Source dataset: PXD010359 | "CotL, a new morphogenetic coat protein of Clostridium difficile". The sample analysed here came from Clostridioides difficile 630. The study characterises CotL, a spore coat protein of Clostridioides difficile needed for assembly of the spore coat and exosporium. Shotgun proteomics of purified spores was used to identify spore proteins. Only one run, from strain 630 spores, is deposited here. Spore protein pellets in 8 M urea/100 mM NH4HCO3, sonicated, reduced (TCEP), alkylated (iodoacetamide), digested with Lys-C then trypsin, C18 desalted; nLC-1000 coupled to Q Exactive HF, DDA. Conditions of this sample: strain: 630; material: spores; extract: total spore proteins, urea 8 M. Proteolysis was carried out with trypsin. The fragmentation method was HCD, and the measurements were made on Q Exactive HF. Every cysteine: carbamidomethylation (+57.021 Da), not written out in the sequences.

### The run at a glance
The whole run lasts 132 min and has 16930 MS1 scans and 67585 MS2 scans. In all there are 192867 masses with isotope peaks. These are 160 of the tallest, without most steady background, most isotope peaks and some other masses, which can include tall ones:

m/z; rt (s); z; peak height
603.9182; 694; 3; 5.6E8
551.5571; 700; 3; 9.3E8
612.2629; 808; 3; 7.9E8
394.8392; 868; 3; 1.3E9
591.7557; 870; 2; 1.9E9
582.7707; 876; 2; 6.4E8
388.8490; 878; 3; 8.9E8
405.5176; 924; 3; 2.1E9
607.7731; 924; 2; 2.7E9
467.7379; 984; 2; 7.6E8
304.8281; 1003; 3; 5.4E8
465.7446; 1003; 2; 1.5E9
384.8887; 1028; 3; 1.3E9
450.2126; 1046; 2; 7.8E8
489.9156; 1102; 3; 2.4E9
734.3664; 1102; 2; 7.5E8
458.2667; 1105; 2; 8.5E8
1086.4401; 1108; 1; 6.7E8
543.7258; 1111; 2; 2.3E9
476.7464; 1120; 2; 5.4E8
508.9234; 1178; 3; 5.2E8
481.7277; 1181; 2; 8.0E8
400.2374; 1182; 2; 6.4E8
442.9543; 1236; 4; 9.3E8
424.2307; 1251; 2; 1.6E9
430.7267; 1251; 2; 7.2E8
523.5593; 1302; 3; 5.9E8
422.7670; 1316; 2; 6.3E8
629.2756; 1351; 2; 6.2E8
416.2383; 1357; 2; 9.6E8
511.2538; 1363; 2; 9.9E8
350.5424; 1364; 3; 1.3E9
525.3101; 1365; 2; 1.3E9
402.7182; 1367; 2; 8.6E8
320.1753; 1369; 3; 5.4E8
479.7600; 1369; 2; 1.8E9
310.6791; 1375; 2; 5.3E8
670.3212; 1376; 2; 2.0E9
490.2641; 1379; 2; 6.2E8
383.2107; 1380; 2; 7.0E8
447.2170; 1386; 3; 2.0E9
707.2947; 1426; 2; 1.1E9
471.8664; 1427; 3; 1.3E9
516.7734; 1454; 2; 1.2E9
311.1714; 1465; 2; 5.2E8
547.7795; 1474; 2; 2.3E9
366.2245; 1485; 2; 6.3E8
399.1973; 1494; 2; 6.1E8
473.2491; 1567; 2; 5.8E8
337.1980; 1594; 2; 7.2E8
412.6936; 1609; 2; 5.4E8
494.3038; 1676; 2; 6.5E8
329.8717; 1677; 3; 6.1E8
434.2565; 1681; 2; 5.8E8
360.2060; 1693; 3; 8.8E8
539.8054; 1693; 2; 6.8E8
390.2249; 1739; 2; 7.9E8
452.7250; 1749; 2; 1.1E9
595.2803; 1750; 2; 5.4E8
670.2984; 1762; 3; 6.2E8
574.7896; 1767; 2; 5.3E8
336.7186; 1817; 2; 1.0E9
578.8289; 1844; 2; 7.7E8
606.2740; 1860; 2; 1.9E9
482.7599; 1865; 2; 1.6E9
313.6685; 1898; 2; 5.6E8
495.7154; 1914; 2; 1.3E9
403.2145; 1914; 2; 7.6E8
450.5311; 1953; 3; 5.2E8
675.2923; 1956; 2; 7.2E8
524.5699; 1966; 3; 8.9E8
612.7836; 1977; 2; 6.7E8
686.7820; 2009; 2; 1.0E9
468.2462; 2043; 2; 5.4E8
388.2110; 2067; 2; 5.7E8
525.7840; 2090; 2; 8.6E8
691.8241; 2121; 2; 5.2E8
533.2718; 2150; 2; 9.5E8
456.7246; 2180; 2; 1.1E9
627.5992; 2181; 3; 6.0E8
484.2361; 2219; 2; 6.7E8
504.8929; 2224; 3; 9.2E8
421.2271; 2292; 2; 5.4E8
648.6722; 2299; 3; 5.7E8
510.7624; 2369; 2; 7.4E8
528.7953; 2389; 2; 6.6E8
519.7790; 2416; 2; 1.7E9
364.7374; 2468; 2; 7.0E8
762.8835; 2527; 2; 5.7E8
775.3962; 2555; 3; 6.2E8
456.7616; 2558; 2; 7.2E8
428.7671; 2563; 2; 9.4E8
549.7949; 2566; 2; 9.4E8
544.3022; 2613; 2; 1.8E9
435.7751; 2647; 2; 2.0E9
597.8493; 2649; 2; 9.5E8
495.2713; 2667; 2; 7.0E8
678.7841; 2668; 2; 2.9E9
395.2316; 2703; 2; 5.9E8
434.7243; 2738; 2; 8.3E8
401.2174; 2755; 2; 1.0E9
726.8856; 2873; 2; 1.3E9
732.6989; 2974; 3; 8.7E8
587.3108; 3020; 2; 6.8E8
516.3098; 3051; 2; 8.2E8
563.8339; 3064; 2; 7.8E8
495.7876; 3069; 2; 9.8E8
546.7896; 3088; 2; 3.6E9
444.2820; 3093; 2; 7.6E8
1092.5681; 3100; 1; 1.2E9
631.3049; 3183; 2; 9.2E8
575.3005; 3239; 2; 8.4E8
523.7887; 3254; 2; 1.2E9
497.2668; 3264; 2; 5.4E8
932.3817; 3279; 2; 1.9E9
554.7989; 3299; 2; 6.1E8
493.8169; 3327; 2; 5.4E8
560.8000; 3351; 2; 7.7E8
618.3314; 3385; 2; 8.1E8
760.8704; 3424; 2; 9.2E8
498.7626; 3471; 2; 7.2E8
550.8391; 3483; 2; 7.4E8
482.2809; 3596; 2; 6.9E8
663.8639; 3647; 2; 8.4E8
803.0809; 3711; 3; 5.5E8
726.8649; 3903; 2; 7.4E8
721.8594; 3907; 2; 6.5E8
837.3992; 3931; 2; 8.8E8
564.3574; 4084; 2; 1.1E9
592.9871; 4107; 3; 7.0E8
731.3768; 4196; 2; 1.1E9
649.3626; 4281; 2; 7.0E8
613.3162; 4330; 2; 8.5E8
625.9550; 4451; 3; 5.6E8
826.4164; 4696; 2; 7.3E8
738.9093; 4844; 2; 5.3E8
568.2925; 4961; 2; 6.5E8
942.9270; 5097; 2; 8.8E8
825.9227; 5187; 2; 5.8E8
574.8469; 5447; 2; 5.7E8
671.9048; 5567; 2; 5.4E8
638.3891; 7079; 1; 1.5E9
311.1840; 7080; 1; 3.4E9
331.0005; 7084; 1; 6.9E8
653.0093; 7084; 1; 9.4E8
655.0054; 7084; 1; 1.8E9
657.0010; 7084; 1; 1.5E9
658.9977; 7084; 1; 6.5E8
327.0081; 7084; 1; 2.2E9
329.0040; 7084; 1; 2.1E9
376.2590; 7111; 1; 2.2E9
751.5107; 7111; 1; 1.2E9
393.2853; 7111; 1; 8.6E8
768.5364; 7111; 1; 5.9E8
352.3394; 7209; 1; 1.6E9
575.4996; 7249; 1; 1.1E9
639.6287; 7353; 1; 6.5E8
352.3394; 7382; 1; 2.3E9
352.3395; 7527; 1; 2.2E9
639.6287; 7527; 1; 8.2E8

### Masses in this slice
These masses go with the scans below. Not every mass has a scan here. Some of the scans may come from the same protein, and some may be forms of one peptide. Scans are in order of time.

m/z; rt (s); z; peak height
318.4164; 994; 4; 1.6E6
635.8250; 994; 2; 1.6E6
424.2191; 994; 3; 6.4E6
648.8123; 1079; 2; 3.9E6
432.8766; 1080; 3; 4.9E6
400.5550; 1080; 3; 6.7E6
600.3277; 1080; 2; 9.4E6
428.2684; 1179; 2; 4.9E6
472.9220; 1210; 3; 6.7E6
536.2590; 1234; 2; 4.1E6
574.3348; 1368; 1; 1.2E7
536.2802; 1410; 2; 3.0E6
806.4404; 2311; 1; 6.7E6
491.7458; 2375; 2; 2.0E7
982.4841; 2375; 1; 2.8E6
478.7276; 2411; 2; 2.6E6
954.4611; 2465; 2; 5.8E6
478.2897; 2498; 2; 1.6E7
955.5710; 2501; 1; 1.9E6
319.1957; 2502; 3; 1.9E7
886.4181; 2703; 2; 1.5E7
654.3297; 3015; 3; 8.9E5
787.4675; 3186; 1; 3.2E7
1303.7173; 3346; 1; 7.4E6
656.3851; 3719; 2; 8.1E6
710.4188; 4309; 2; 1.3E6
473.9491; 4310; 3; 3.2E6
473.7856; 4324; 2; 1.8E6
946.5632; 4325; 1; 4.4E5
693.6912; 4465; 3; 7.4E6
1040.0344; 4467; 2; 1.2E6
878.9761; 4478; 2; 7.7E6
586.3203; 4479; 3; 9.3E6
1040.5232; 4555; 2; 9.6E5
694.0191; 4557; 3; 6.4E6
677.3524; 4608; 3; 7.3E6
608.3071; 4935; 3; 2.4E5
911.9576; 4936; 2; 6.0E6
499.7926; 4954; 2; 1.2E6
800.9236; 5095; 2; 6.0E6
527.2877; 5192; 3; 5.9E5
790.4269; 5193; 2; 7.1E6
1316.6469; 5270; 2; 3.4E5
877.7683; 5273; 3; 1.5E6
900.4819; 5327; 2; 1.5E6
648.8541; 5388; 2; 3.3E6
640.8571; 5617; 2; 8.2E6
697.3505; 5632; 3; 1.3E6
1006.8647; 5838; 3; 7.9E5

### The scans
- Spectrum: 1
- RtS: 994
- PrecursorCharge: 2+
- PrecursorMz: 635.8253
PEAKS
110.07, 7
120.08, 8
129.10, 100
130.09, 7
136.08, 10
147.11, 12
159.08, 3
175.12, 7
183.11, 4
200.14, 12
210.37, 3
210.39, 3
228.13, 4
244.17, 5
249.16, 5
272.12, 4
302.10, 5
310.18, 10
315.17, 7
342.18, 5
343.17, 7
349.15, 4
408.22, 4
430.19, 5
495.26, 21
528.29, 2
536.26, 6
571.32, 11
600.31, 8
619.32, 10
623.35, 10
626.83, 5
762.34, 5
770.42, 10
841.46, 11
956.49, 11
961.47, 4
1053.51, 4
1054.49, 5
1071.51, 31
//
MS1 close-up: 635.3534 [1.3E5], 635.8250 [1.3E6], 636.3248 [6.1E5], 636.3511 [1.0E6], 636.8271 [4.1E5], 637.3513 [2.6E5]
Matched peaks: 120.08 [imm F], 129.10 [y1-18], 130.09 [y1-17], 136.08 [imm Y], 147.11 [y1], 183.11 [b2-17], 200.14 [b2], 302.10 [internal DDA], 310.18 [y2], 315.17 [b3], 349.15 [internal GQY], 430.19 [b4], 495.26 [y4], 536.26 [y9^2], 600.31 [y10^2], 623.35 [y5], 770.42 [y6], 841.46 [y7], 956.49 [y8], 961.47 [b9], 1053.51 [y9-18], 1054.49 [y9-17], 1071.51 [y9]
Best match: AKDDAFKGQYK (near certain, 99%)
From: Ion-translocating oxidoreductase complex subunit G (rnfG, Q18AZ9)

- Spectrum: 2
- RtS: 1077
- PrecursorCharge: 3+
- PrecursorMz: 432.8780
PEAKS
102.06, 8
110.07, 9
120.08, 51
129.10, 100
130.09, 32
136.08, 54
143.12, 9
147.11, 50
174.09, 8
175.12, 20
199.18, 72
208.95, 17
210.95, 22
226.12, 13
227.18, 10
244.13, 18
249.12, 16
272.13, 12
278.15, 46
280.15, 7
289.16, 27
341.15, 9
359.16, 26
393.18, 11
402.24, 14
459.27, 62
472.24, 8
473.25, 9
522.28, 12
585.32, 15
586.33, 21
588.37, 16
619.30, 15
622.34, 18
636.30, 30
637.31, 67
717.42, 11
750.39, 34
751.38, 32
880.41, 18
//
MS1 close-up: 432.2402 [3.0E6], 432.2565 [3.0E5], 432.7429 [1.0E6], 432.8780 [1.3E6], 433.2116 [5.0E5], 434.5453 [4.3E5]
Matched peaks: 102.06 [imm E], 136.08 [imm Y], 174.09 [a2], 175.12 [y1], 272.13 [y2-17], 289.16 [y2], 402.24 [y3], 459.27 [y4], 622.34 [y5], 751.38 [y6], 880.41 [y7]
Best match: NSSKEEYGINR (near certain, 99%)
From: Sporulation stage II, protein E (CD630_26850, Q183C1)

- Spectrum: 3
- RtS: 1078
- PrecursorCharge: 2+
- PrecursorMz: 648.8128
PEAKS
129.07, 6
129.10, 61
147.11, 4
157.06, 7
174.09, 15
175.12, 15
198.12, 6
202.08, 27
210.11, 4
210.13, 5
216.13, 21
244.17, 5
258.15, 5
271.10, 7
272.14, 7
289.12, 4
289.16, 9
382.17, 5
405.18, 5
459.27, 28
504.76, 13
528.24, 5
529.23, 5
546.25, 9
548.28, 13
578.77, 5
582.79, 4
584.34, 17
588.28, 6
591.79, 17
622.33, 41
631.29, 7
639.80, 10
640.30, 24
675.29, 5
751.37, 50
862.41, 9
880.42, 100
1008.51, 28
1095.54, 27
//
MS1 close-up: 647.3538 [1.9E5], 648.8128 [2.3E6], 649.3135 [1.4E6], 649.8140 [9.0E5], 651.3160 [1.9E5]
The same neutral mass as scan 2, at another charge and at about the same time. Shared peaks include scan 2's y1, y2, y4, y5, y6 and y7.
Matched peaks: 174.09 [a2], 175.12 [y1], 198.12 [internal SK-18], 202.08 [b2], 216.13 [internal SK], 258.15 [internal KE], 271.10 [b3-18], 272.14 [y2-17], 289.12 [b3], 289.16 [y2], 459.27 [y4], 504.76 [y8^2], 528.24 [b5-18], 529.23 [b5-17], 546.25 [b5], 548.28 [y9^2], 582.79 [y10-18^2], 591.79 [y10^2], 622.33 [y5], 639.80 [p-18^2], 640.30 [p-17^2], 675.29 [b6], 751.37 [y6], 862.41 [y7-18], 880.42 [y7], 1008.51 [y8], 1095.54 [y9]
Best match: NSSKEEYGINR (near certain, 99%)
From: Sporulation stage II, protein E (CD630_26850, Q183C1)

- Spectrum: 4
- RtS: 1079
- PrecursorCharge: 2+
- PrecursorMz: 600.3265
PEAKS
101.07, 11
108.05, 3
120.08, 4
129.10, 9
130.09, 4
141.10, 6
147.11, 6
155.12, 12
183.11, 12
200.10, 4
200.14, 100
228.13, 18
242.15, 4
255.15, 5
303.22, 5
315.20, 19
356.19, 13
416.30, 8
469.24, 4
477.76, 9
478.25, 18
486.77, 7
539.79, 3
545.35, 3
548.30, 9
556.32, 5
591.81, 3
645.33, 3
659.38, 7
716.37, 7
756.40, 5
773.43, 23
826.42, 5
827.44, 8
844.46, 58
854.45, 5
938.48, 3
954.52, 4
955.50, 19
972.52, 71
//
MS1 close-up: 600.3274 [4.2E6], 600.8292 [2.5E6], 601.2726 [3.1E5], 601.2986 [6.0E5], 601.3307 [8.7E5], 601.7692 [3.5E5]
Matched peaks: 101.07 [imm Q], 129.10 [y1-18], 130.09 [y1-17], 147.11 [y1], 200.10 [internal QA], 200.14 [a2], 228.13 [b2], 242.15 [internal IQ], 303.22 [y2], 356.19 [b3], 416.30 [y3], 477.76 [y8-18^2], 478.25 [y8-17^2], 486.77 [y8^2], 545.35 [y4], 591.81 [p-17^2], 659.38 [y5], 756.40 [y6-17], 773.43 [y6], 827.44 [y7-17], 844.46 [y7], 954.52 [y8-18], 955.50 [y8-17], 972.52 [y8]
Best match: NIQANNELRK (near certain, 99%)
From: Ion-translocating oxidoreductase complex subunit G (rnfG, Q18AZ9)

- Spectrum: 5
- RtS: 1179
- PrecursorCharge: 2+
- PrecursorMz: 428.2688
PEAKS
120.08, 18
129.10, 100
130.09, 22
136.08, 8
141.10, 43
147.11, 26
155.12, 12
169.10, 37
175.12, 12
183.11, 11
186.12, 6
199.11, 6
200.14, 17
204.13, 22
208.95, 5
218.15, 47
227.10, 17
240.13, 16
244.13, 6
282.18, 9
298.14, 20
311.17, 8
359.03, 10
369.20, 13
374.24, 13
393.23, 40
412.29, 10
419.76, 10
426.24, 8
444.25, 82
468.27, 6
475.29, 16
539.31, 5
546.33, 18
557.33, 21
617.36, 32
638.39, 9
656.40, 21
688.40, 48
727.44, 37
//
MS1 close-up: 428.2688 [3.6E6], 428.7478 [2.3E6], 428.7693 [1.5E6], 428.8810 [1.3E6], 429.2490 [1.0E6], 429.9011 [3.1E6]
Matched peaks: 129.10 [y1-18], 130.09 [y1-17], 147.11 [y1], 183.11 [b2-17], 200.14 [b2], 218.15 [y2], 282.18 [b3-17], 298.14 [internal PEA], 412.29 [b4], 419.76 [p-17^2], 426.24 [y4-18], 444.25 [y4], 557.33 [y5], 638.39 [b6], 656.40 [y6], 727.44 [y7]
Best match: KAVLPEAK (near certain, 99%)
From: Ion-translocating oxidoreductase complex subunit G (rnfG, Q18AZ9)

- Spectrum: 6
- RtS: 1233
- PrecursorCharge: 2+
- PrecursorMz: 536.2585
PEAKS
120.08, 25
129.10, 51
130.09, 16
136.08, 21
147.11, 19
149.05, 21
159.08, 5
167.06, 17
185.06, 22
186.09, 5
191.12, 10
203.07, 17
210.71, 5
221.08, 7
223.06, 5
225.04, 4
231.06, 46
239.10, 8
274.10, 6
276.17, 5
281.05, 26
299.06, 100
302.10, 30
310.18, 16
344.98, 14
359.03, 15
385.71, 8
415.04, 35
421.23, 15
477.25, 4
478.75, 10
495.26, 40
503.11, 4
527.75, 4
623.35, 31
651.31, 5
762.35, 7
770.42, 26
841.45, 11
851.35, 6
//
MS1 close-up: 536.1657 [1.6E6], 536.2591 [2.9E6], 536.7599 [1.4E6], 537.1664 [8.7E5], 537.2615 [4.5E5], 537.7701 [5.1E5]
Against scan 1, this peptide measures about 199.13 Da lighter. The peaks in common include scan 1's y1, y2, y4, y5, y6 and y7. Shifted by that mass: scan 1's b4 to 231.06 (b2 here), b9 to 762.35 (b7 here).
Matched peaks: 120.08 [imm F], 129.10 [y1-18], 130.09 [y1-17], 136.08 [imm Y], 147.11 [y1], 186.09 [internal GQ], 203.07 [a2], 231.06 [b2], 274.10 [a3], 276.17 [internal FK], 302.10 [b3], 310.18 [y2], 385.71 [y6^2], 421.23 [y7^2], 477.25 [y4-18], 478.75 [y8^2], 495.26 [y4], 527.75 [p-17^2], 623.35 [y5], 762.35 [b7], 770.42 [y6], 841.45 [y7]
Best match: DDAFKGQYK (near certain, 99%)
From: Ion-translocating oxidoreductase complex subunit G (rnfG, Q18AZ9)

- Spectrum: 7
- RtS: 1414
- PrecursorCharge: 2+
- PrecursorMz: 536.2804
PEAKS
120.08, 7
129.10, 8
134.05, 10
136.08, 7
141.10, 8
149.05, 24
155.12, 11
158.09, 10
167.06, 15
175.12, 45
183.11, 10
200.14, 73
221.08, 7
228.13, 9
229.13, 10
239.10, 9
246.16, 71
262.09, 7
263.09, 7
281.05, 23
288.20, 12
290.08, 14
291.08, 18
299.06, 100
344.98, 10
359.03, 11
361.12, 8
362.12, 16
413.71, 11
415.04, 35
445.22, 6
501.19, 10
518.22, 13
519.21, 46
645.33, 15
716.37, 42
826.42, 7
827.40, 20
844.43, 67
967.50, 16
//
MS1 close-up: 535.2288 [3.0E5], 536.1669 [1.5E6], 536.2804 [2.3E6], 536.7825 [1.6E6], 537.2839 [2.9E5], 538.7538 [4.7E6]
Relative to scan 4, this peptide measures about 128.09 Da lighter. Recurring here: scan 4's b2. Moved by the same mass: that scan's y2 to 175.12 (y1 here), y3 to 288.20 (y2 here), y6 to 645.33 (y5 here), y7 to 716.37 (y6 here), y8 to 844.43 (y7 here).
Matched peaks: 158.09 [y1-17], 175.12 [y1], 200.14 [a2], 228.13 [b2], 288.20 [y2], 413.71 [y7-18^2], 645.33 [y5], 716.37 [y6], 826.42 [y7-18], 827.40 [y7-17], 844.43 [y7]
Best match: NIQANNELR (near certain, 99%)
From: Ion-translocating oxidoreductase complex subunit G (rnfG, Q18AZ9)

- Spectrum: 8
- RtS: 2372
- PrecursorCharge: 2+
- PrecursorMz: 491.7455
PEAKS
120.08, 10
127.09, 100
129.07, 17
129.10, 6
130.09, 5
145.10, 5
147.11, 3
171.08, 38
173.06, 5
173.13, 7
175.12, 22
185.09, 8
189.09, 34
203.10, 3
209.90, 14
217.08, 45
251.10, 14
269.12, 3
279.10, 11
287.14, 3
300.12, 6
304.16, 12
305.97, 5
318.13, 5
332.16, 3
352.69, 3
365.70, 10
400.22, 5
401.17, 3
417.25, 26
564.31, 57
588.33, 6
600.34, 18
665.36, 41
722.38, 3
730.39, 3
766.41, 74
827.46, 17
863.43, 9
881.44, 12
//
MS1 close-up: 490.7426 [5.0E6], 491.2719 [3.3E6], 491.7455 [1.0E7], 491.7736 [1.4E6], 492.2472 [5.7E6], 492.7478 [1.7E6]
Matched peaks: 120.08 [imm F], 175.12 [y1], 185.09 [internal TT-18], 189.09 [a2], 203.10 [internal TT], 217.08 [b2], 287.14 [y2-17], 300.12 [b3-18], 304.16 [y2], 318.13 [b3], 400.22 [y3-17], 401.17 [b4-18], 417.25 [y3], 564.31 [y4], 665.36 [y5], 766.41 [y6], 863.43 [y7-18], 881.44 [y7]
Best match: TDTTFLER (near certain, 99%)
From: Tetracycline resistance protein Tn5397 (tetM, Q188V1)

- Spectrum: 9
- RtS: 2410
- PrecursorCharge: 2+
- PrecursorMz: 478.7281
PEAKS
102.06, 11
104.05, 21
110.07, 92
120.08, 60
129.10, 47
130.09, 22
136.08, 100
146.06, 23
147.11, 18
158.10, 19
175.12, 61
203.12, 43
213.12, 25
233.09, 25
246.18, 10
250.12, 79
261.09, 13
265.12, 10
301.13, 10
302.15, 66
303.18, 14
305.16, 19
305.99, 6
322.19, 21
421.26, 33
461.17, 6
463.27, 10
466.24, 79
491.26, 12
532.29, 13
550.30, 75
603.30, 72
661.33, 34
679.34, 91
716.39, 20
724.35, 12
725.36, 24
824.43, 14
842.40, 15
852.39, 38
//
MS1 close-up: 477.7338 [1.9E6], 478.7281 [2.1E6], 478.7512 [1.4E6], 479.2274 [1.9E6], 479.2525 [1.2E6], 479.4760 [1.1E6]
Matched peaks: 102.06 [imm E], 120.08 [imm F], 136.08 [imm Y], 175.12 [y1], 250.12 [a2], 261.09 [b2-17], 305.16 [y2-17], 322.19 [y2], 421.26 [y3], 532.29 [y4-18], 550.30 [y4], 661.33 [y5-18], 679.34 [y5], 842.40 [y6]
Best match: NYEEVFR (near certain, 99%)
From: 2,4-diaminopentanoate dehydrogenase (ord, Q188N4)

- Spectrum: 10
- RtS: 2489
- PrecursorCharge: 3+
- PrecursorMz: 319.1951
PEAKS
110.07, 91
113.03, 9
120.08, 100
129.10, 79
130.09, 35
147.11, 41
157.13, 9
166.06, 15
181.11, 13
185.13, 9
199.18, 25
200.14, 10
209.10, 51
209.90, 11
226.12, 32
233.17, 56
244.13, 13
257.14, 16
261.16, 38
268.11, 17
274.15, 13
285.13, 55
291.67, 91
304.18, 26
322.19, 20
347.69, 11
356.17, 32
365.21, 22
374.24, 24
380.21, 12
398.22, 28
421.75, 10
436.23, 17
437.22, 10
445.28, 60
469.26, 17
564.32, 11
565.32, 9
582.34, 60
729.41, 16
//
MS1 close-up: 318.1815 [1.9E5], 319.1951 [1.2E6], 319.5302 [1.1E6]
Matched peaks: 110.07 [imm H], 120.08 [imm F], 129.10 [y1-18], 130.09 [y1-17], 147.11 [y1], 157.13 [internal AL-28], 181.11 [internal HA-28], 185.13 [internal AL], 199.18 [a2], 209.10 [internal HA], 244.13 [y2-17], 257.14 [internal FH-28], 261.16 [y2], 285.13 [internal FH], 291.67 [b5^2], 322.19 [internal HAL], 356.17 [internal FHA], 365.21 [y6^2], 374.24 [b3], 398.22 [internal LFH], 421.75 [y7^2], 436.23 [internal HALN], 445.28 [y4], 469.26 [internal LFHA], 564.32 [b5-18], 582.34 [b5], 729.41 [y6]
Best match: ILFHALNK (near certain, 99%)
From: Tetracycline resistance protein Tn5397 (tetM, Q188V1)

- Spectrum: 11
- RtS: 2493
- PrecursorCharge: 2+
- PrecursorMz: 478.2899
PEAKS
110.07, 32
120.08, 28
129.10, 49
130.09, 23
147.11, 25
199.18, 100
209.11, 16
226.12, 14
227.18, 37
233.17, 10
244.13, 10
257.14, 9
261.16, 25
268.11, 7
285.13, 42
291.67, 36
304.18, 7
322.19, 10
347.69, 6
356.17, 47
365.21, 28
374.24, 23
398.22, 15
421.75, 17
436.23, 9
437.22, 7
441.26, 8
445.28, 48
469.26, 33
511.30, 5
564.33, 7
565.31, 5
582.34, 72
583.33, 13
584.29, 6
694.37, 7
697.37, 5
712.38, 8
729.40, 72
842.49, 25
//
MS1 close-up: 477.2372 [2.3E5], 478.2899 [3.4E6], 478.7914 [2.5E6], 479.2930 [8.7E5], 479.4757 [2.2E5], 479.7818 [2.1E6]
Same neutral mass as scan 10, in a different charge state and at about the same time. The peaks in common include that scan's b5, b5^2, y1, y2, y4, y6, y6^2 and y7^2.
Matched peaks: 110.07 [imm H], 120.08 [imm F], 129.10 [y1-18], 130.09 [y1-17], 147.11 [y1], 199.18 [a2], 209.11 [internal HA], 227.18 [b2], 244.13 [y2-17], 257.14 [internal FH-28], 261.16 [y2], 285.13 [internal FH], 291.67 [b5^2], 322.19 [internal HAL], 356.17 [internal FHA], 365.21 [y6^2], 374.24 [b3], 398.22 [internal LFH], 421.75 [y7^2], 436.23 [internal HALN], 445.28 [y4], 469.26 [internal LFHA], 511.30 [b4], 564.33 [b5-18], 565.31 [y5-17], 582.34 [b5], 712.38 [y6-17], 729.40 [y6], 842.49 [y7]
Best match: ILFHALNK (near certain, 99%)
From: Tetracycline resistance protein Tn5397 (tetM, Q188V1)

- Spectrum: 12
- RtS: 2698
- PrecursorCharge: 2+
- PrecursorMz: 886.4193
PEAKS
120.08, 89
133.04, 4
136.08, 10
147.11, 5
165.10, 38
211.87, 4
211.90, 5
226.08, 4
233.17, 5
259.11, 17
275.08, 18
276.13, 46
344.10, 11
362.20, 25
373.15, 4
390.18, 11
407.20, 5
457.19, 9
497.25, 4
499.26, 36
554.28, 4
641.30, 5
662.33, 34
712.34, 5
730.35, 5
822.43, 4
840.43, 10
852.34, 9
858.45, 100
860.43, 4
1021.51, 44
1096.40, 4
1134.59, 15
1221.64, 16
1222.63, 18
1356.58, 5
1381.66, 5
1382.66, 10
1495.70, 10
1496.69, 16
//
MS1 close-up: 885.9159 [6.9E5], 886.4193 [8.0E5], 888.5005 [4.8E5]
Matched peaks: 120.08 [imm F], 133.04 [imm C(cam)], 136.08 [imm Y], 147.11 [y1], 259.11 [b2-17], 275.08 [internal NC], 276.13 [b2], 362.20 [y4], 373.15 [b3-17], 390.18 [b3], 497.25 [internal PVYH], 499.26 [y5], 554.28 [internal PVYHG], 662.33 [y6], 840.43 [y8-18], 858.45 [y8], 1021.51 [y9], 1134.59 [y10], 1221.64 [y11], 1381.66 [y12], 1382.66 [y12 M+1], 1495.70 [y13], 1496.69 [y13 M+1]
Best match: FQNCSLYPVYHGSAK selected as M+1 (near certain, 99%)
From: Tetracycline resistance protein Tn5397 (tetM, Q188V1)

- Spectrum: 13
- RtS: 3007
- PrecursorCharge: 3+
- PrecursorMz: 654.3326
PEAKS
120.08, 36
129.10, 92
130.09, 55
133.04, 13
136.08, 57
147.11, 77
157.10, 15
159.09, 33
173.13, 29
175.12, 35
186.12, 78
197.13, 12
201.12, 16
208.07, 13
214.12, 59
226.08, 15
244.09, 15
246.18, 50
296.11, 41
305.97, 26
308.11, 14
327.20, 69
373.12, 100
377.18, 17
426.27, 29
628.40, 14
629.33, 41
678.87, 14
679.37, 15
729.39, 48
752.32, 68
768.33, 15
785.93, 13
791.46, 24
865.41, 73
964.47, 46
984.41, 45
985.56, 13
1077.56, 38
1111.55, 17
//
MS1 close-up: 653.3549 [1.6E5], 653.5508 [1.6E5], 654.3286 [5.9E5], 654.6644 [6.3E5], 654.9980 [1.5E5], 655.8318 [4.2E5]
Matched peaks: 129.10 [y1-18], 130.09 [y1-17], 136.08 [imm Y], 147.11 [y1], 173.13 [y3^2], 226.08 [b2-18], 244.09 [b2], 246.18 [y2], 373.12 [b3-18], 628.40 [y6], 629.33 [y12^2], 678.87 [y13^2], 679.37 [y13^2 M+1], 729.39 [y14^2], 785.93 [y15^2], 985.56 [y9]
Best match: ENM[Oxidation]ITVSNAGHYSPVVVK (near certain, 99%)
From: Sporulation stage II, protein E (CD630_26850, Q183C1)

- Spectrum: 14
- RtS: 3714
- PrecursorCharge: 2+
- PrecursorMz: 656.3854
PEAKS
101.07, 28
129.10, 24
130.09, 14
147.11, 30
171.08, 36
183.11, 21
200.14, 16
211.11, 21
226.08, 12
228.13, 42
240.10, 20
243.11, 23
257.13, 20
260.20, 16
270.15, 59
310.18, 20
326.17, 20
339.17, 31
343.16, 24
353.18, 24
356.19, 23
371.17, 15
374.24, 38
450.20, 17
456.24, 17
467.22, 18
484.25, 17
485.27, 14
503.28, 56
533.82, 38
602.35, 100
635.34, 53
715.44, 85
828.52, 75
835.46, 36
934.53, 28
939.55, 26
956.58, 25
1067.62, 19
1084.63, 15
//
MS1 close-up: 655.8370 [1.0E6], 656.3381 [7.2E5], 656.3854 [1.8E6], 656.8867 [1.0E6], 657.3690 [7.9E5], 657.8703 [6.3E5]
Matched peaks: 101.07 [imm Q], 129.10 [y1-18], 130.09 [y1-17], 147.11 [y1], 200.14 [a2], 211.11 [b2-17], 228.13 [b2], 243.11 [internal NQ], 257.13 [internal QQ], 260.20 [y2], 339.17 [b3-17], 343.16 [internal VEN], 356.19 [b3], 371.17 [internal NQQ], 374.24 [y3], 456.24 [internal IVEN], 467.22 [b4-17], 484.25 [b4], 485.27 [y4-18], 503.28 [y4], 533.82 [y9-18^2], 602.35 [y5], 715.44 [y6], 828.52 [y7], 939.55 [y8-17], 956.58 [y8], 1067.62 [y9-17], 1084.63 [y9]
Best match: LNQQLIVENLK (near certain, 99%)
From: Sporulation stage II, protein E (CD630_26850, Q183C1)

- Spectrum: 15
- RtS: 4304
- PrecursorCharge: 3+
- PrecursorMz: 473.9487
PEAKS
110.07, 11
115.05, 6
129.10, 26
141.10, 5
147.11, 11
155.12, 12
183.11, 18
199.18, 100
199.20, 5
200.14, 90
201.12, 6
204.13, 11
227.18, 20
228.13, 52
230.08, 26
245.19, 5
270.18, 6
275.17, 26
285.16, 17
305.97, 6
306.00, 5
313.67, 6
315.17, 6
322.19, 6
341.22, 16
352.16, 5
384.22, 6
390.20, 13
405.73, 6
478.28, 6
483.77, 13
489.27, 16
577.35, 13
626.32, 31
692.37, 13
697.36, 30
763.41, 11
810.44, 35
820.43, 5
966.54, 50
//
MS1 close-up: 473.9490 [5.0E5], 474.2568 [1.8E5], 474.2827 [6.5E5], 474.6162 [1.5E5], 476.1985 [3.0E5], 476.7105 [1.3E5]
Matched peaks: 110.07 [imm H], 129.10 [y1-18], 147.11 [y1], 199.18 [a2], 200.14 [internal IN-28], 204.13 [y2], 227.18 [b2], 228.13 [internal IN], 270.18 [internal IGV], 275.17 [y3], 285.16 [internal NIG], 313.67 [y6^2], 322.19 [internal LAH], 341.22 [b3], 352.16 [internal HVD], 384.22 [internal NIGV], 390.20 [y4], 405.73 [y8^2], 483.77 [y10^2], 489.27 [y5], 626.32 [y6], 697.36 [y7], 810.44 [y8], 966.54 [y10]
Best match: IINIGVLAHVDAGK (near certain, 99%)
From: Tetracycline resistance protein Tn5397 (tetM, Q188V1)

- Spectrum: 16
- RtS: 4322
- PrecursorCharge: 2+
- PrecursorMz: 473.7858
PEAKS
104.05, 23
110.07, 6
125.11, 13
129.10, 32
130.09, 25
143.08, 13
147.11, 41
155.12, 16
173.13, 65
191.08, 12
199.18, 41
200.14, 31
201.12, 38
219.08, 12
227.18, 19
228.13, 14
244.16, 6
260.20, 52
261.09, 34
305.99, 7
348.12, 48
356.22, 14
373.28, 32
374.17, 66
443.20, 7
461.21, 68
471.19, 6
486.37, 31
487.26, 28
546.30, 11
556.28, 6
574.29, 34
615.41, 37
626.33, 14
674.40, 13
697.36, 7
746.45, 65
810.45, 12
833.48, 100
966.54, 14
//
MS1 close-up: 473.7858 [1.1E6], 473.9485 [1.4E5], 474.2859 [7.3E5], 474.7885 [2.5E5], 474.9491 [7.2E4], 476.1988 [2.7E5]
Matched peaks: 104.05 [imm M], 129.10 [y1-18], 130.09 [y1-17], 147.11 [y1], 173.13 [a2], 191.08 [internal SM-28], 201.12 [b2], 219.08 [internal SM], 260.20 [y2], 261.09 [internal ME], 348.12 [internal SME], 356.22 [internal EII], 373.28 [y3], 374.17 [internal MEI], 443.20 [b4-18], 461.21 [b4], 486.37 [y4], 487.26 [internal MEII], 546.30 [a5], 556.28 [b5-18], 574.29 [b5], 615.41 [y5], 746.45 [y6], 833.48 [y7]
Best match: LSMEIIIK (near certain, 99%)
From: Tetracycline resistance protein Tn5397 (tetM, Q188V1)
Looks chimeric with: IINIGVLAHVDAGK/3 at m/z 473.95, with 227.18 [b2], 626.33 [y6], 697.36 [y7], 810.45 [y8], 966.54 [y10]

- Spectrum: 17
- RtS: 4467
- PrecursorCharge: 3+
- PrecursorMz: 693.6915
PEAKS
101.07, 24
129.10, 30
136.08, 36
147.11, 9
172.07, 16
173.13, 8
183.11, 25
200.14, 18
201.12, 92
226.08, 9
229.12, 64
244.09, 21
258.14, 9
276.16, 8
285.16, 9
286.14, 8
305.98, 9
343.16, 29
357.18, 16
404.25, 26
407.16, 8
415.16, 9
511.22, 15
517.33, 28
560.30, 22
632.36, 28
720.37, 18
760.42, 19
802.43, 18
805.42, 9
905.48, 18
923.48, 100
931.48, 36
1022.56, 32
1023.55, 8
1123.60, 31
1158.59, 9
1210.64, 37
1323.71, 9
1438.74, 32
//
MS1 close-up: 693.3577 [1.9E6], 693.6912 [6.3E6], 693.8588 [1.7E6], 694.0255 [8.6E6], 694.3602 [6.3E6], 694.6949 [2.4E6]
Matched peaks: 101.07 [imm Q], 129.10 [y1-18], 136.08 [imm Y], 147.11 [y1], 172.07 [internal NG], 201.12 [a2], 229.12 [b2], 244.09 [internal DQ], 258.14 [y2-18], 276.16 [y2], 285.16 [internal NGI], 286.14 [internal GID], 357.18 [b3], 404.25 [y3], 407.16 [internal YQD], 415.16 [internal DQNG], 511.22 [b5-17], 517.33 [y4], 632.36 [y5], 760.42 [y6], 923.48 [y7], 1022.56 [y8], 1123.60 [y9], 1210.64 [y10], 1323.71 [y11], 1438.74 [y12]
Best match: IDQNGIDLSTVYQDIKEK (near certain, 99%)
From: Tetracycline resistance protein Tn5397 (tetM, Q188V1)

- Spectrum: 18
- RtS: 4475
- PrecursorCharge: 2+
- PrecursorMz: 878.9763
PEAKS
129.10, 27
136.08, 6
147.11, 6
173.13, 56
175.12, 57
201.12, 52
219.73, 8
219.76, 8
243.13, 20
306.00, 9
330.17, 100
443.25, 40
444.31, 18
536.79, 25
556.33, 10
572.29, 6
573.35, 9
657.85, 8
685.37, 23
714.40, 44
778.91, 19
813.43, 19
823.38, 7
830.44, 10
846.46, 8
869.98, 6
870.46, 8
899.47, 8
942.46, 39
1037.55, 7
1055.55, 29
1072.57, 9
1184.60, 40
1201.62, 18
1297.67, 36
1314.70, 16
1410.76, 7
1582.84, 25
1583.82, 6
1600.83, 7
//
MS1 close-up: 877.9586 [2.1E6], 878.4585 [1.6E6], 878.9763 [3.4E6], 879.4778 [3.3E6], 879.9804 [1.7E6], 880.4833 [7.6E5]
Matched peaks: 173.13 [a2], 175.12 [y1], 201.12 [b2], 243.13 [internal LE], 330.17 [b3], 443.25 [b4], 444.31 [y3], 536.79 [y8^2], 556.33 [b5], 573.35 [y4], 657.85 [y10^2], 685.37 [b6], 714.40 [y11^2], 778.91 [y12^2], 813.43 [y6-17], 830.44 [y6], 869.98 [p-18^2], 870.46 [p-17^2], 942.46 [y7-17], 1037.55 [b9-18], 1055.55 [b9], 1072.57 [y8], 1184.60 [b10], 1201.62 [y9], 1297.67 [y10-17], 1314.70 [y10], 1410.76 [y11-17], 1582.84 [b13]
Best match: SLEILELEQEEIRR (near certain, 99%)
From: Tetracycline resistance protein Tn5397 (tetM, Q188V1)

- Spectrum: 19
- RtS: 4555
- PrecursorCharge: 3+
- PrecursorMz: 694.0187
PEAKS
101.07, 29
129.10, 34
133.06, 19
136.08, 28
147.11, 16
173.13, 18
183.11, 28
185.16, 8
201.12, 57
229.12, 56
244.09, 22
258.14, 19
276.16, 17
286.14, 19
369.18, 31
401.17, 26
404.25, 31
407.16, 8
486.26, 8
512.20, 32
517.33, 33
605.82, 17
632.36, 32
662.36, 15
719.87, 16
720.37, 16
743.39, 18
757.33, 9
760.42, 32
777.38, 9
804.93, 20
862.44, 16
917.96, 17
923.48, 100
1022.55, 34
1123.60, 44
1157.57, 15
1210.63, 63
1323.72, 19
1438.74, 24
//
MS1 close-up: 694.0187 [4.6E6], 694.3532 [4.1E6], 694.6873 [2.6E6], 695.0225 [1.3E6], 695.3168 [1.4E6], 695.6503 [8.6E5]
Relative to scan 17, this peptide measures about 0.98 Da heavier. Recurring here: scan 17's y5, y6, y7, y8, y9, y10, y11 and y12.
Matched peaks: 101.07 [imm Q], 129.10 [y1-18], 136.08 [imm Y], 147.11 [y1], 201.12 [a2], 229.12 [b2], 244.09 [internal DQ], 258.14 [y2-18], 276.16 [y2], 286.14 [internal N[Deamidated]GI], 401.17 [internal N[Deamidated]GID], 404.25 [y3], 407.16 [internal YQD], 512.20 [b5-17], 517.33 [y4], 605.82 [y10^2], 632.36 [y5], 662.36 [y11^2], 719.87 [y12^2], 720.37 [y12^2 M+1], 743.39 [y6-17], 757.33 [b7], 760.42 [y6], 804.93 [y14^2], 862.44 [y15^2], 917.96 [y16-17^2], 923.48 [y7], 1022.55 [y8], 1123.60 [y9], 1157.57 [b11], 1210.63 [y10], 1323.72 [y11], 1438.74 [y12]
Best match: IDQN[Deamidated]GIDLSTVYQDIKEK (near certain, 98%)
From: Tetracycline resistance protein Tn5397 (tetM, Q188V1)

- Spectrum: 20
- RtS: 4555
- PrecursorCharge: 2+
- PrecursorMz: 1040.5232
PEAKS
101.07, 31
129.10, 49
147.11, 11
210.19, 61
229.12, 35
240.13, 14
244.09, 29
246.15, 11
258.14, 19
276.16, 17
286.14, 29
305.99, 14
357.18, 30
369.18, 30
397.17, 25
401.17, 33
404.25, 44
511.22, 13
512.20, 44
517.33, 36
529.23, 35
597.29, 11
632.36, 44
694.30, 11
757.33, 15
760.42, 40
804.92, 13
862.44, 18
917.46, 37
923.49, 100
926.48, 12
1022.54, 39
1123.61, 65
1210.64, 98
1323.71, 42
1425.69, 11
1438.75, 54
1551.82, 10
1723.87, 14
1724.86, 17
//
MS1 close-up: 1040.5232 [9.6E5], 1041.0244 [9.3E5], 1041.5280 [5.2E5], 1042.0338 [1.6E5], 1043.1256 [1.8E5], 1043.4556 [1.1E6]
The same neutral mass as scan 19, in a different charge state and at about the same time. Shared peaks include scan 19's y7, y8, y9, y10, y11, y12, y14^2 and y15^2.
Matched peaks: 101.07 [imm Q], 129.10 [y1-18], 147.11 [y1], 229.12 [b2], 244.09 [internal DQ], 258.14 [y2-18], 276.16 [y2], 286.14 [internal N[Deamidated]GI], 357.18 [b3], 401.17 [internal N[Deamidated]GID], 404.25 [y3], 511.22 [b5-18], 512.20 [b5-17], 517.33 [y4], 529.23 [b5], 632.36 [y5], 757.33 [b7], 760.42 [y6], 804.92 [y14^2], 862.44 [y15^2], 917.46 [y16-18^2], 923.49 [y7], 926.48 [y16^2], 1022.54 [y8], 1123.61 [y9], 1210.64 [y10], 1323.71 [y11], 1438.75 [y12], 1551.82 [y13], 1723.87 [y15], 1724.86 [y15 M+1]
Best match: IDQN[Deamidated]GIDLSTVYQDIKEK (very likely, 95%)
From: Tetracycline resistance protein Tn5397 (tetM, Q188V1)

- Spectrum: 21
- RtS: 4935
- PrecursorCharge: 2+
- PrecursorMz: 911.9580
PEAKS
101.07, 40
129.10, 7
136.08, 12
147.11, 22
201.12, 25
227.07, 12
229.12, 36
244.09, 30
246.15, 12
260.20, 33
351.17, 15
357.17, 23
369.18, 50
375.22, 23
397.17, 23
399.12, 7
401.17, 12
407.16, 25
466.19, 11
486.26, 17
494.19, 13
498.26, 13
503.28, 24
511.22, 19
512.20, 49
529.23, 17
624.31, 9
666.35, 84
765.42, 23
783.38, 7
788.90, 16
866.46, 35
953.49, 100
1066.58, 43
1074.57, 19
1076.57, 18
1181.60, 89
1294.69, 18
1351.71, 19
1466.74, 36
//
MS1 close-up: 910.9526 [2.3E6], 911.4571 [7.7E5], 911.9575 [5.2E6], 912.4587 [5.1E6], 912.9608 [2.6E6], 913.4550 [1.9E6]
Relative to scan 20, this peptide measures about 257.13 Da lighter. Shared peaks include scan 20's b2, b3, b5 and y1. Shifted by that mass: that scan's y4 to 260.20 (y2 here), y5 to 375.22 (y3 here), y6 to 503.28 (y4 here), y7 to 666.35 (y5 here), y8 to 765.42 (y6 here).
Matched peaks: 101.07 [imm Q], 129.10 [y1-18], 136.08 [imm Y], 147.11 [y1], 201.12 [a2], 229.12 [b2], 244.09 [internal DQ], 260.20 [y2], 357.17 [b3], 375.22 [y3], 401.17 [internal N[Deamidated]GID], 407.16 [internal YQD], 486.26 [y4-17], 503.28 [y4], 511.22 [b5-18], 512.20 [b5-17], 529.23 [b5], 666.35 [y5], 765.42 [y6], 788.90 [y14-18^2], 866.46 [y7], 953.49 [y8], 1066.58 [y9], 1181.60 [y10], 1294.69 [y11], 1351.71 [y12], 1466.74 [y13]
Best match: IDQN[Deamidated]GIDLSTVYQDIK (near certain, 99%)
From: Tetracycline resistance protein Tn5397 (tetM, Q188V1)

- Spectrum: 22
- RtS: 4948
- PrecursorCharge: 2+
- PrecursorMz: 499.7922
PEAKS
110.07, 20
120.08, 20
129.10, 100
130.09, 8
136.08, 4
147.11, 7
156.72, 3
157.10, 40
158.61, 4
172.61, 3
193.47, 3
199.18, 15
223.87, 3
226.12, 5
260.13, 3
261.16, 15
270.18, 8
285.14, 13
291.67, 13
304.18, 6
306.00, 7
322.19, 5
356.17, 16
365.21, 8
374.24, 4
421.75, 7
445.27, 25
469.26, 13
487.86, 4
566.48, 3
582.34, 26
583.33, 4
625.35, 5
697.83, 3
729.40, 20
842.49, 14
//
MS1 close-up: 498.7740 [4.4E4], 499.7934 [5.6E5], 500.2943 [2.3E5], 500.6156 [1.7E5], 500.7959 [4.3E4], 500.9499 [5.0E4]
Against scan 11, this peptide measures about 43.00 Da heavier. Shared peaks include scan 11's y1, y2, y4, y6, y6^2, y7 and y7^2. Moved by the same mass: that scan's b2 to 270.18, b5 to 625.35.
Matched peaks: 110.07 [imm H], 120.08 [imm F], 129.10 [a1], 130.09 [y1-17], 147.11 [y1], 157.10 [b1], 261.16 [y2], 270.18 [b2], 285.14 [internal FH], 291.67 [y5^2], 322.19 [internal HAL], 356.17 [internal FHA], 365.21 [y6^2], 374.24 [y3], 421.75 [y7^2], 445.27 [y4], 469.26 [internal LFHA], 582.34 [y5], 625.35 [b5], 729.40 [y6], 842.49 [y7]
Best match: [Carbamyl]-ILFHALNK (very likely, 90%)
From: Tetracycline resistance protein Tn5397 (tetM, Q188V1)

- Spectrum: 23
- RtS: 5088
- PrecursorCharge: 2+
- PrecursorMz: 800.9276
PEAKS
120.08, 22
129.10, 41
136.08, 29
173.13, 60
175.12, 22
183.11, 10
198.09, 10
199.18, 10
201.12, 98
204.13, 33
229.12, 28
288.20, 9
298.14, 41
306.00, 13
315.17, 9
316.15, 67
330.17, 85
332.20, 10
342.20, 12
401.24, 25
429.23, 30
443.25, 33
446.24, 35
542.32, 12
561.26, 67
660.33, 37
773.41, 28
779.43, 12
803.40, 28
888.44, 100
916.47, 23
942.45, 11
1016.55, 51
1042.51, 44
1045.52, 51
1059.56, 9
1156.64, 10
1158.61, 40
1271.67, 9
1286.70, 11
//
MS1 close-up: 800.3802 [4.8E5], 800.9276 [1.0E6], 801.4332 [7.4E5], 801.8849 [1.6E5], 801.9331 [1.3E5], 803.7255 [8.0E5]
Against scan 18, this peptide measures about 156.10 Da lighter. The peaks in common include scan 18's b2, b3, b4 and y1. Moved by the same mass: scan 18's y3 to 288.20 (y2 here), y8 to 916.47 (y7 here), y9 to 1045.52 (y8 here), y10 to 1158.61 (y9 here).
Matched peaks: 173.13 [a2], 175.12 [y1], 183.11 [b2-18], 201.12 [b2], 288.20 [y2], 330.17 [b3], 443.25 [b4], 803.40 [y6], 916.47 [y7], 1045.52 [y8], 1158.61 [y9], 1271.67 [y10]
Best match: SLEILELEQEEIR (near certain, 99%)
From: Tetracycline resistance protein Tn5397 (tetM, Q188V1)

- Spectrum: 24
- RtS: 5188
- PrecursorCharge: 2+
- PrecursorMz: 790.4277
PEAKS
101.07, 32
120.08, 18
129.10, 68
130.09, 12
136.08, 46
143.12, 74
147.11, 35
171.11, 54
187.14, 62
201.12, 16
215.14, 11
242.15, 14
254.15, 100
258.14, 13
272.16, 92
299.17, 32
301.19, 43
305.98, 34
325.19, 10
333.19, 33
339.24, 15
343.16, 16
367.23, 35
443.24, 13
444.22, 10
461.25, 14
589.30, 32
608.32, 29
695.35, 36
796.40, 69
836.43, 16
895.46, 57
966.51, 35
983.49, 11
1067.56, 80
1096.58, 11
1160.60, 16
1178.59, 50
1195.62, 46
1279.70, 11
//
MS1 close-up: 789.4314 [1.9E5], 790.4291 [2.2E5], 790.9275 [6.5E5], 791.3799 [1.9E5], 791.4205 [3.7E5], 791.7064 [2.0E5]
Matched peaks: 101.07 [imm Q], 120.08 [imm F], 129.10 [y1-18], 130.09 [y1-17], 143.12 [a2], 147.11 [y1], 171.11 [b2], 187.14 [internal IT-28], 201.12 [internal VT], 215.14 [internal IT], 242.15 [internal IQ], 254.15 [b3-18], 272.16 [b3], 333.19 [y2], 367.23 [b4-18], 443.24 [y3-18], 444.22 [y3-17], 461.25 [y3], 589.30 [y10-18^2], 608.32 [y4], 695.35 [y5], 796.40 [y6], 895.46 [y7], 966.51 [y8], 1067.56 [y9], 1178.59 [y10-17], 1195.62 [y10]
Best match: GITIQTAVTSFQWK (near certain, 99%)
From: Tetracycline resistance protein Tn5397 (tetM, Q188V1)

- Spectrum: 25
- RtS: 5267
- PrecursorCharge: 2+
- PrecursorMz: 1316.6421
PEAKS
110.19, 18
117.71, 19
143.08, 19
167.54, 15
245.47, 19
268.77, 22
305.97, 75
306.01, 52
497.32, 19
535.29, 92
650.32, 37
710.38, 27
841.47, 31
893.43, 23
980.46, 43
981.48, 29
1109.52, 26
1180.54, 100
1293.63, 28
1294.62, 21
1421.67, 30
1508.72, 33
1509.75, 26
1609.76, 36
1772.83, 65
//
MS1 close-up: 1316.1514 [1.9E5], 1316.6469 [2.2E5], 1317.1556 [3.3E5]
Matched peaks: 535.29 [y5], 650.32 [y6], 841.47 [b8-18], 893.43 [y9], 980.46 [y10], 1109.52 [y11], 1180.54 [y12], 1293.63 [y13], 1421.67 [y15], 1508.72 [y16], 1609.76 [y17], 1772.83 [y18]
Best match: TTLTESLLYTSGAIAESGSVDTGTTR selected as M+1 (very likely, 90%)
From: Tetracycline resistance protein Tn5397 (tetM, Q188V1)

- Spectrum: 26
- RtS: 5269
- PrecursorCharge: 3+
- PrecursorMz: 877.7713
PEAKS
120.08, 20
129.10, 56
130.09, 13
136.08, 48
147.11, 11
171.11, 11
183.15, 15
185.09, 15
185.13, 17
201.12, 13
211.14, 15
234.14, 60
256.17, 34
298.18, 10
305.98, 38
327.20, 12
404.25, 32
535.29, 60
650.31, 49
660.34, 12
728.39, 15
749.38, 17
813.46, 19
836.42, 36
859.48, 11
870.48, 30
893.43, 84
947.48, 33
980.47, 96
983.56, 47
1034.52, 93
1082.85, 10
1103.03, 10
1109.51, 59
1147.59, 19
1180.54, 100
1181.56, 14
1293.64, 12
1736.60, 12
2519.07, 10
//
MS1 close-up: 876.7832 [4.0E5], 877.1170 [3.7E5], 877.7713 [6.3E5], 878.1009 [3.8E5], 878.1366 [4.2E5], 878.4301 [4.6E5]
Matched peaks: 136.08 [imm Y], 185.09 [b2-18], 185.13 [internal AI], 201.12 [internal SL], 256.17 [internal AIA], 298.18 [b3-18], 535.29 [y5], 650.31 [y6], 728.39 [b7-18], 749.38 [y7], 836.42 [y8], 859.48 [b8], 893.43 [y9], 980.47 [y10], 1034.52 [y21-18^2], 1109.51 [y11], 1180.54 [y12], 1293.64 [y13]
Best match: TTLTESLLYTSGAIAESGSVDTGTTR (very likely, 90%)
From: Tetracycline resistance protein Tn5397 (tetM, Q188V1)

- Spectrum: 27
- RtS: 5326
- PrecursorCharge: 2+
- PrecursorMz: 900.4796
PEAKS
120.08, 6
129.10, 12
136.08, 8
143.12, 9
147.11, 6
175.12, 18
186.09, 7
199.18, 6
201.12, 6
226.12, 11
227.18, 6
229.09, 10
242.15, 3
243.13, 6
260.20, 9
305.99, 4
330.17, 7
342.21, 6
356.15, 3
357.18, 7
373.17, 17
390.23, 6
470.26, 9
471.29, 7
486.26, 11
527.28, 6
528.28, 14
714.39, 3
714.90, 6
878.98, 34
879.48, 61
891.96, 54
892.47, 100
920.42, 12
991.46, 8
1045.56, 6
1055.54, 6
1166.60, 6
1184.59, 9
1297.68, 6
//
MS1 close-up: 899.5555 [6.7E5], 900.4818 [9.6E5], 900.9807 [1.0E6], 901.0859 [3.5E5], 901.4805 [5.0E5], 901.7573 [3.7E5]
Matched peaks: 175.12 [y1], 226.12 [b2-18], 373.17 [b3], 486.26 [b4], 528.28 [y8-17^2], 714.39 [y11^2], 891.96 [p-17^2], 892.47 [p-17^2 M+1], 1055.54 [y8-17], 1184.59 [y9-17], 1297.68 [y10-17]
Best match: [Carbamyl]-SLEILELEQEEIRR (long shot, 35%); else another sequence or form (likely, 65%)
From: Tetracycline resistance protein Tn5397 (tetM, Q188V1), if the peptide is right

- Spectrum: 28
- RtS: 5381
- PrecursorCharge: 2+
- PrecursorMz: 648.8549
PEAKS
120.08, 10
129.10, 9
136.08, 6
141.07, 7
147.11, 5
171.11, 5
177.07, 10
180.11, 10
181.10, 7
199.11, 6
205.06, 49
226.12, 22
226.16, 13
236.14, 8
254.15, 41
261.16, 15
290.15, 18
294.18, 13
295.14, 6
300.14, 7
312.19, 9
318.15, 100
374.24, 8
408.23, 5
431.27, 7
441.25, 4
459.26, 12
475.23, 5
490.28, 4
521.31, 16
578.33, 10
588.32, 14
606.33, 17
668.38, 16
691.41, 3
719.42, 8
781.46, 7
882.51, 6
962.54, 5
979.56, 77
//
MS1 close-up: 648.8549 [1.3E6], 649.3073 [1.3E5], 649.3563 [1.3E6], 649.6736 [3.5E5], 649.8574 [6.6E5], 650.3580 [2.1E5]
Matched peaks: 120.08 [imm F], 129.10 [y1-18], 141.07 [b2-64], 147.11 [y1], 171.11 [internal GI], 177.07 [a2], 181.10 [internal PT-18], 199.11 [internal PT], 205.06 [b2], 254.15 [b3-64], 261.16 [y2], 290.15 [a3], 294.18 [internal IPT-18], 295.14 [internal FF], 300.14 [b3-18], 312.19 [internal IPT], 318.15 [b3], 374.24 [y3], 408.23 [internal IFF], 459.26 [internal PTIF], 490.28 [y8^2], 521.31 [y4], 606.33 [internal PTIFF], 668.38 [y5], 719.42 [internal PTIFFI], 781.46 [y6], 882.51 [y7], 962.54 [y8-17], 979.56 [y8]
Best match: M[Oxidation]GIPTIFFINK (near certain, 99%)
From: Tetracycline resistance protein Tn5397 (tetM, Q188V1)

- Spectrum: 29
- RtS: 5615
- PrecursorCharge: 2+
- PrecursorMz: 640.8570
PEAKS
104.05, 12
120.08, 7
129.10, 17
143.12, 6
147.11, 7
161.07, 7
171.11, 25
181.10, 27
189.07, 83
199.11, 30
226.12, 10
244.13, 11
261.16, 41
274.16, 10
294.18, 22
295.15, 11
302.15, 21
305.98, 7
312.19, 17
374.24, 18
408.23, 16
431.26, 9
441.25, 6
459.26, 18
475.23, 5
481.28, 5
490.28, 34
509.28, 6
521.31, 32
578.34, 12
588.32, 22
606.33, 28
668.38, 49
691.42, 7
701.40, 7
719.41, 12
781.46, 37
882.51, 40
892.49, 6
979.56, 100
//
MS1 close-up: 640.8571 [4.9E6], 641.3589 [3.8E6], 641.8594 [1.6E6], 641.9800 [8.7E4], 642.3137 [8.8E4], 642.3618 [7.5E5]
Compared with scan 28, the neutral mass is about 16.00 Da lighter. The peaks in common include scan 28's y2, y3, y4, y5, y6, y7, y8 and y8^2. Shifted by that mass: that scan's b2 to 189.07, b3 to 302.15.
Matched peaks: 104.05 [imm M], 120.08 [imm F], 129.10 [y1-18], 143.12 [internal GI-28], 147.11 [y1], 161.07 [a2], 171.11 [internal GI], 181.10 [internal PT-18], 189.07 [b2], 199.11 [internal PT], 244.13 [y2-17], 261.16 [y2], 274.16 [a3], 294.18 [internal IPT-18], 295.15 [internal FF], 302.15 [b3], 312.19 [internal IPT], 374.24 [y3], 408.23 [internal IFF], 459.26 [internal PTIF], 481.28 [y8-18^2], 490.28 [y8^2], 509.28 [internal TIFF], 521.31 [y4], 606.33 [internal PTIFF], 668.38 [y5], 719.41 [internal PTIFFI], 781.46 [y6], 882.51 [y7], 979.56 [y8]
Best match: MGIPTIFFINK (near certain, 99%)
From: Tetracycline resistance protein Tn5397 (tetM, Q188V1)

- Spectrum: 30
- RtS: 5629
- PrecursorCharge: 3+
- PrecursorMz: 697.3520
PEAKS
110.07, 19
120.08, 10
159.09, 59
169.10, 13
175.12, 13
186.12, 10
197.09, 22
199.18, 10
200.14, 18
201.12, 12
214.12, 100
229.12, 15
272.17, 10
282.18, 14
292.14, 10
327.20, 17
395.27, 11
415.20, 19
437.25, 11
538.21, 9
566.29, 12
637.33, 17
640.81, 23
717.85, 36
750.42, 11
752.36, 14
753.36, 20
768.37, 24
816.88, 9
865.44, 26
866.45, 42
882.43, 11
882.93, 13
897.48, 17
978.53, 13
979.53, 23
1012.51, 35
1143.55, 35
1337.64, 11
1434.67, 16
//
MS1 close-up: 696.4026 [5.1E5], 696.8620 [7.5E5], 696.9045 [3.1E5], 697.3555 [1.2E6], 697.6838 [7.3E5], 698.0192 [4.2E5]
Matched peaks: 110.07 [imm H], 120.08 [imm F], 175.12 [y1], 186.12 [a2], 197.09 [b2-17], 201.12 [internal ID-28], 214.12 [b2], 229.12 [internal ID], 292.14 [internal PGH], 327.20 [b3], 437.25 [y3], 538.21 [internal PGHMD], 566.29 [y4], 637.33 [y5], 640.81 [y10^2], 717.85 [y12^2], 750.42 [y6], 768.37 [y13^2], 816.88 [y14-18^2], 882.43 [y15^2], 882.93 [y15^2 M+1], 897.48 [y7], 1012.51 [y8], 1143.55 [y9], 1337.64 [y11], 1434.67 [y12]
Best match: VNIIDTPGHMDFLAEVYR (near certain, 99%)
From: Tetracycline resistance protein Tn5397 (tetM, Q188V1)

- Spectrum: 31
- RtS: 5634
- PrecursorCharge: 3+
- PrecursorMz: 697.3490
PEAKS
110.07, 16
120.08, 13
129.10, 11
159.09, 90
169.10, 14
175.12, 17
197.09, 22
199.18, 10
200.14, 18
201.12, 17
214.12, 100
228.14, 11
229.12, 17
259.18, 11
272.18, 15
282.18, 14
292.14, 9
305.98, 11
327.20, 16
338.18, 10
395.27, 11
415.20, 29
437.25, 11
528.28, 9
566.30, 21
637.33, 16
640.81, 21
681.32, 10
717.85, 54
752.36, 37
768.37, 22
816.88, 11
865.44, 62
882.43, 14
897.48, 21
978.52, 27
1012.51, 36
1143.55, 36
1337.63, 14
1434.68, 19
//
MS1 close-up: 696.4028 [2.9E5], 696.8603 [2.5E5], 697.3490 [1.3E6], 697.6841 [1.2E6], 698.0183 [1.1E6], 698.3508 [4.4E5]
The same precursor as scan 30 and at about the same time. The peaks in common include that scan's y8, y9, y10^2, y11, y12, y12^2, y13^2 and y15^2.
Matched peaks: 110.07 [imm H], 120.08 [imm F], 175.12 [y1], 197.09 [b2-17], 200.14 [internal NI-28], 201.12 [internal ID-28], 214.12 [b2], 228.14 [internal NI], 229.12 [internal ID], 292.14 [internal PGH], 327.20 [b3], 338.18 [y2], 437.25 [y3], 566.30 [y4], 637.33 [y5], 640.81 [y10^2], 717.85 [y12^2], 768.37 [y13^2], 816.88 [y14-18^2], 882.43 [y15^2], 897.48 [y7], 1012.51 [y8], 1143.55 [y9], 1337.63 [y11], 1434.68 [y12]
Best match: VNIIDTPGHMDFLAEVYR (near certain, 99%)
From: Tetracycline resistance protein Tn5397 (tetM, Q188V1)

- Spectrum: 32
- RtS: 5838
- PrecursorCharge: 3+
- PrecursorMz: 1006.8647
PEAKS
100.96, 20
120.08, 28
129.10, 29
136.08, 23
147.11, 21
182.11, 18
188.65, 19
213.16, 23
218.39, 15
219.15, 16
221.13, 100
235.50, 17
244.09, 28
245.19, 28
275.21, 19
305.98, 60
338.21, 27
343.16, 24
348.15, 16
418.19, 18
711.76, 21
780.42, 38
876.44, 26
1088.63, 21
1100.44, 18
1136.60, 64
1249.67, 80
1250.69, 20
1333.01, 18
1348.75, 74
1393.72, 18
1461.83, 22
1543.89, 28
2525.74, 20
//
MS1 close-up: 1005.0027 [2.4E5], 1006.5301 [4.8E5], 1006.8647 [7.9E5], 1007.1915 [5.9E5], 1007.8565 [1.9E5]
Matched peaks: no assignments
Best match: no confident match

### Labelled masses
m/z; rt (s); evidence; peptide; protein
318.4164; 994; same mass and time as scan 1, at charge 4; AKDDAFKGQYK; rnfG
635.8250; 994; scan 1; AKDDAFKGQYK; rnfG
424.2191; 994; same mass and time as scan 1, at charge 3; AKDDAFKGQYK; rnfG
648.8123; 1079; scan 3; NSSKEEYGINR; Sporulation stage II, protein E (Q183C1)
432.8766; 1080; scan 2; NSSKEEYGINR; Sporulation stage II, protein E (Q183C1)
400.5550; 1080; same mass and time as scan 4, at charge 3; NIQANNELRK; rnfG
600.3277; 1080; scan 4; NIQANNELRK; rnfG
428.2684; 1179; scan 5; KAVLPEAK; rnfG
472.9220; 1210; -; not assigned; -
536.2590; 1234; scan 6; DDAFKGQYK; rnfG
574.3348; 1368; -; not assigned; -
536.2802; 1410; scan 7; NIQANNELR; rnfG
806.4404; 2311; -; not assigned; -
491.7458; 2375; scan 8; TDTTFLER; tetM
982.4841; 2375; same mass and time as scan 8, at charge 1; TDTTFLER; tetM
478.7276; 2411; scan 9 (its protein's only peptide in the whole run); NYEEVFR; ord (rests on one peptide)
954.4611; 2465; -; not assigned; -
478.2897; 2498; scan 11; ILFHALNK; tetM
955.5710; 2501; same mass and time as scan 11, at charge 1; ILFHALNK; tetM
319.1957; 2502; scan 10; ILFHALNK; tetM
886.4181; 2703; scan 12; FQNCSLYPVYHGSAK selected as M+1; tetM
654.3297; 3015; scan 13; ENM[Oxidation]ITVSNAGHYSPVVVK; Sporulation stage II, protein E (Q183C1)
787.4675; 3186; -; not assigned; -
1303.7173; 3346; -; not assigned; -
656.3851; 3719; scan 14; LNQQLIVENLK; Sporulation stage II, protein E (Q183C1)
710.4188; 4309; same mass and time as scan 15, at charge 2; IINIGVLAHVDAGK; tetM
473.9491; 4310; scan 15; IINIGVLAHVDAGK; tetM
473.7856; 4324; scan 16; LSMEIIIK; tetM
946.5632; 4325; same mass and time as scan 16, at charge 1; LSMEIIIK; tetM
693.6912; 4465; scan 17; IDQNGIDLSTVYQDIKEK; tetM
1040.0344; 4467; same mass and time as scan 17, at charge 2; IDQNGIDLSTVYQDIKEK; tetM
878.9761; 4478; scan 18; SLEILELEQEEIRR; tetM
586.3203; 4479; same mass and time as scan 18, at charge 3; SLEILELEQEEIRR; tetM
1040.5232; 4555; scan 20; IDQN[Deamidated]GIDLSTVYQDIKEK; tetM
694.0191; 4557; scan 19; IDQN[Deamidated]GIDLSTVYQDIKEK; tetM
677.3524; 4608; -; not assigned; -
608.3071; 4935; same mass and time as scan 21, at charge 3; IDQN[Deamidated]GIDLSTVYQDIK; tetM
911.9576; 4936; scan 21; IDQN[Deamidated]GIDLSTVYQDIK; tetM
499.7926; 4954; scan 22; [Carbamyl]-ILFHALNK; tetM
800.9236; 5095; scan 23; SLEILELEQEEIR; tetM
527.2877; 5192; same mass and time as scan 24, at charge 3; GITIQTAVTSFQWK; tetM
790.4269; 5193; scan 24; GITIQTAVTSFQWK; tetM
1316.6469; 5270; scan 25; TTLTESLLYTSGAIAESGSVDTGTTR selected as M+1; tetM
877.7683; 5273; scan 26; TTLTESLLYTSGAIAESGSVDTGTTR; tetM
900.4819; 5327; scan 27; [Carbamyl]-SLEILELEQEEIRR (only a guess); tetM, if the peptide is right
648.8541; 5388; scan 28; M[Oxidation]GIPTIFFINK; tetM
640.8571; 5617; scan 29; MGIPTIFFINK; tetM
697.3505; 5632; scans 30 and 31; VNIIDTPGHMDFLAEVYR; tetM
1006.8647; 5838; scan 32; not assigned; -

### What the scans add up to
- Scans 1, 4, 5, 6 and 7: 5 peptides of Ion-translocating oxidoreductase complex subunit G (rnfG, Q18AZ9). These scans cover residues 37-53 and 129-139 of its 189 residues.
- Scans 2, 3, 13 and 14: 3 peptides of Sporulation stage II, protein E (CD630_26850, Q183C1). These scans cover residues 467-484, 534-544 and 555-565 of its 589 residues.
- Scans 8, 10, 11, 12, 15, 16, 17, 18, 19, 20, 21, 22, 23, 24, 25, 26, 28, 29, 30 and 31: 13 peptides of Tetracycline resistance protein Tn5397 (tetM, Q188V1). These scans cover residues 3-50, 53-66, 70-87, 111-155 and 194-222 of its 639 residues. Scan 27 may belong here too.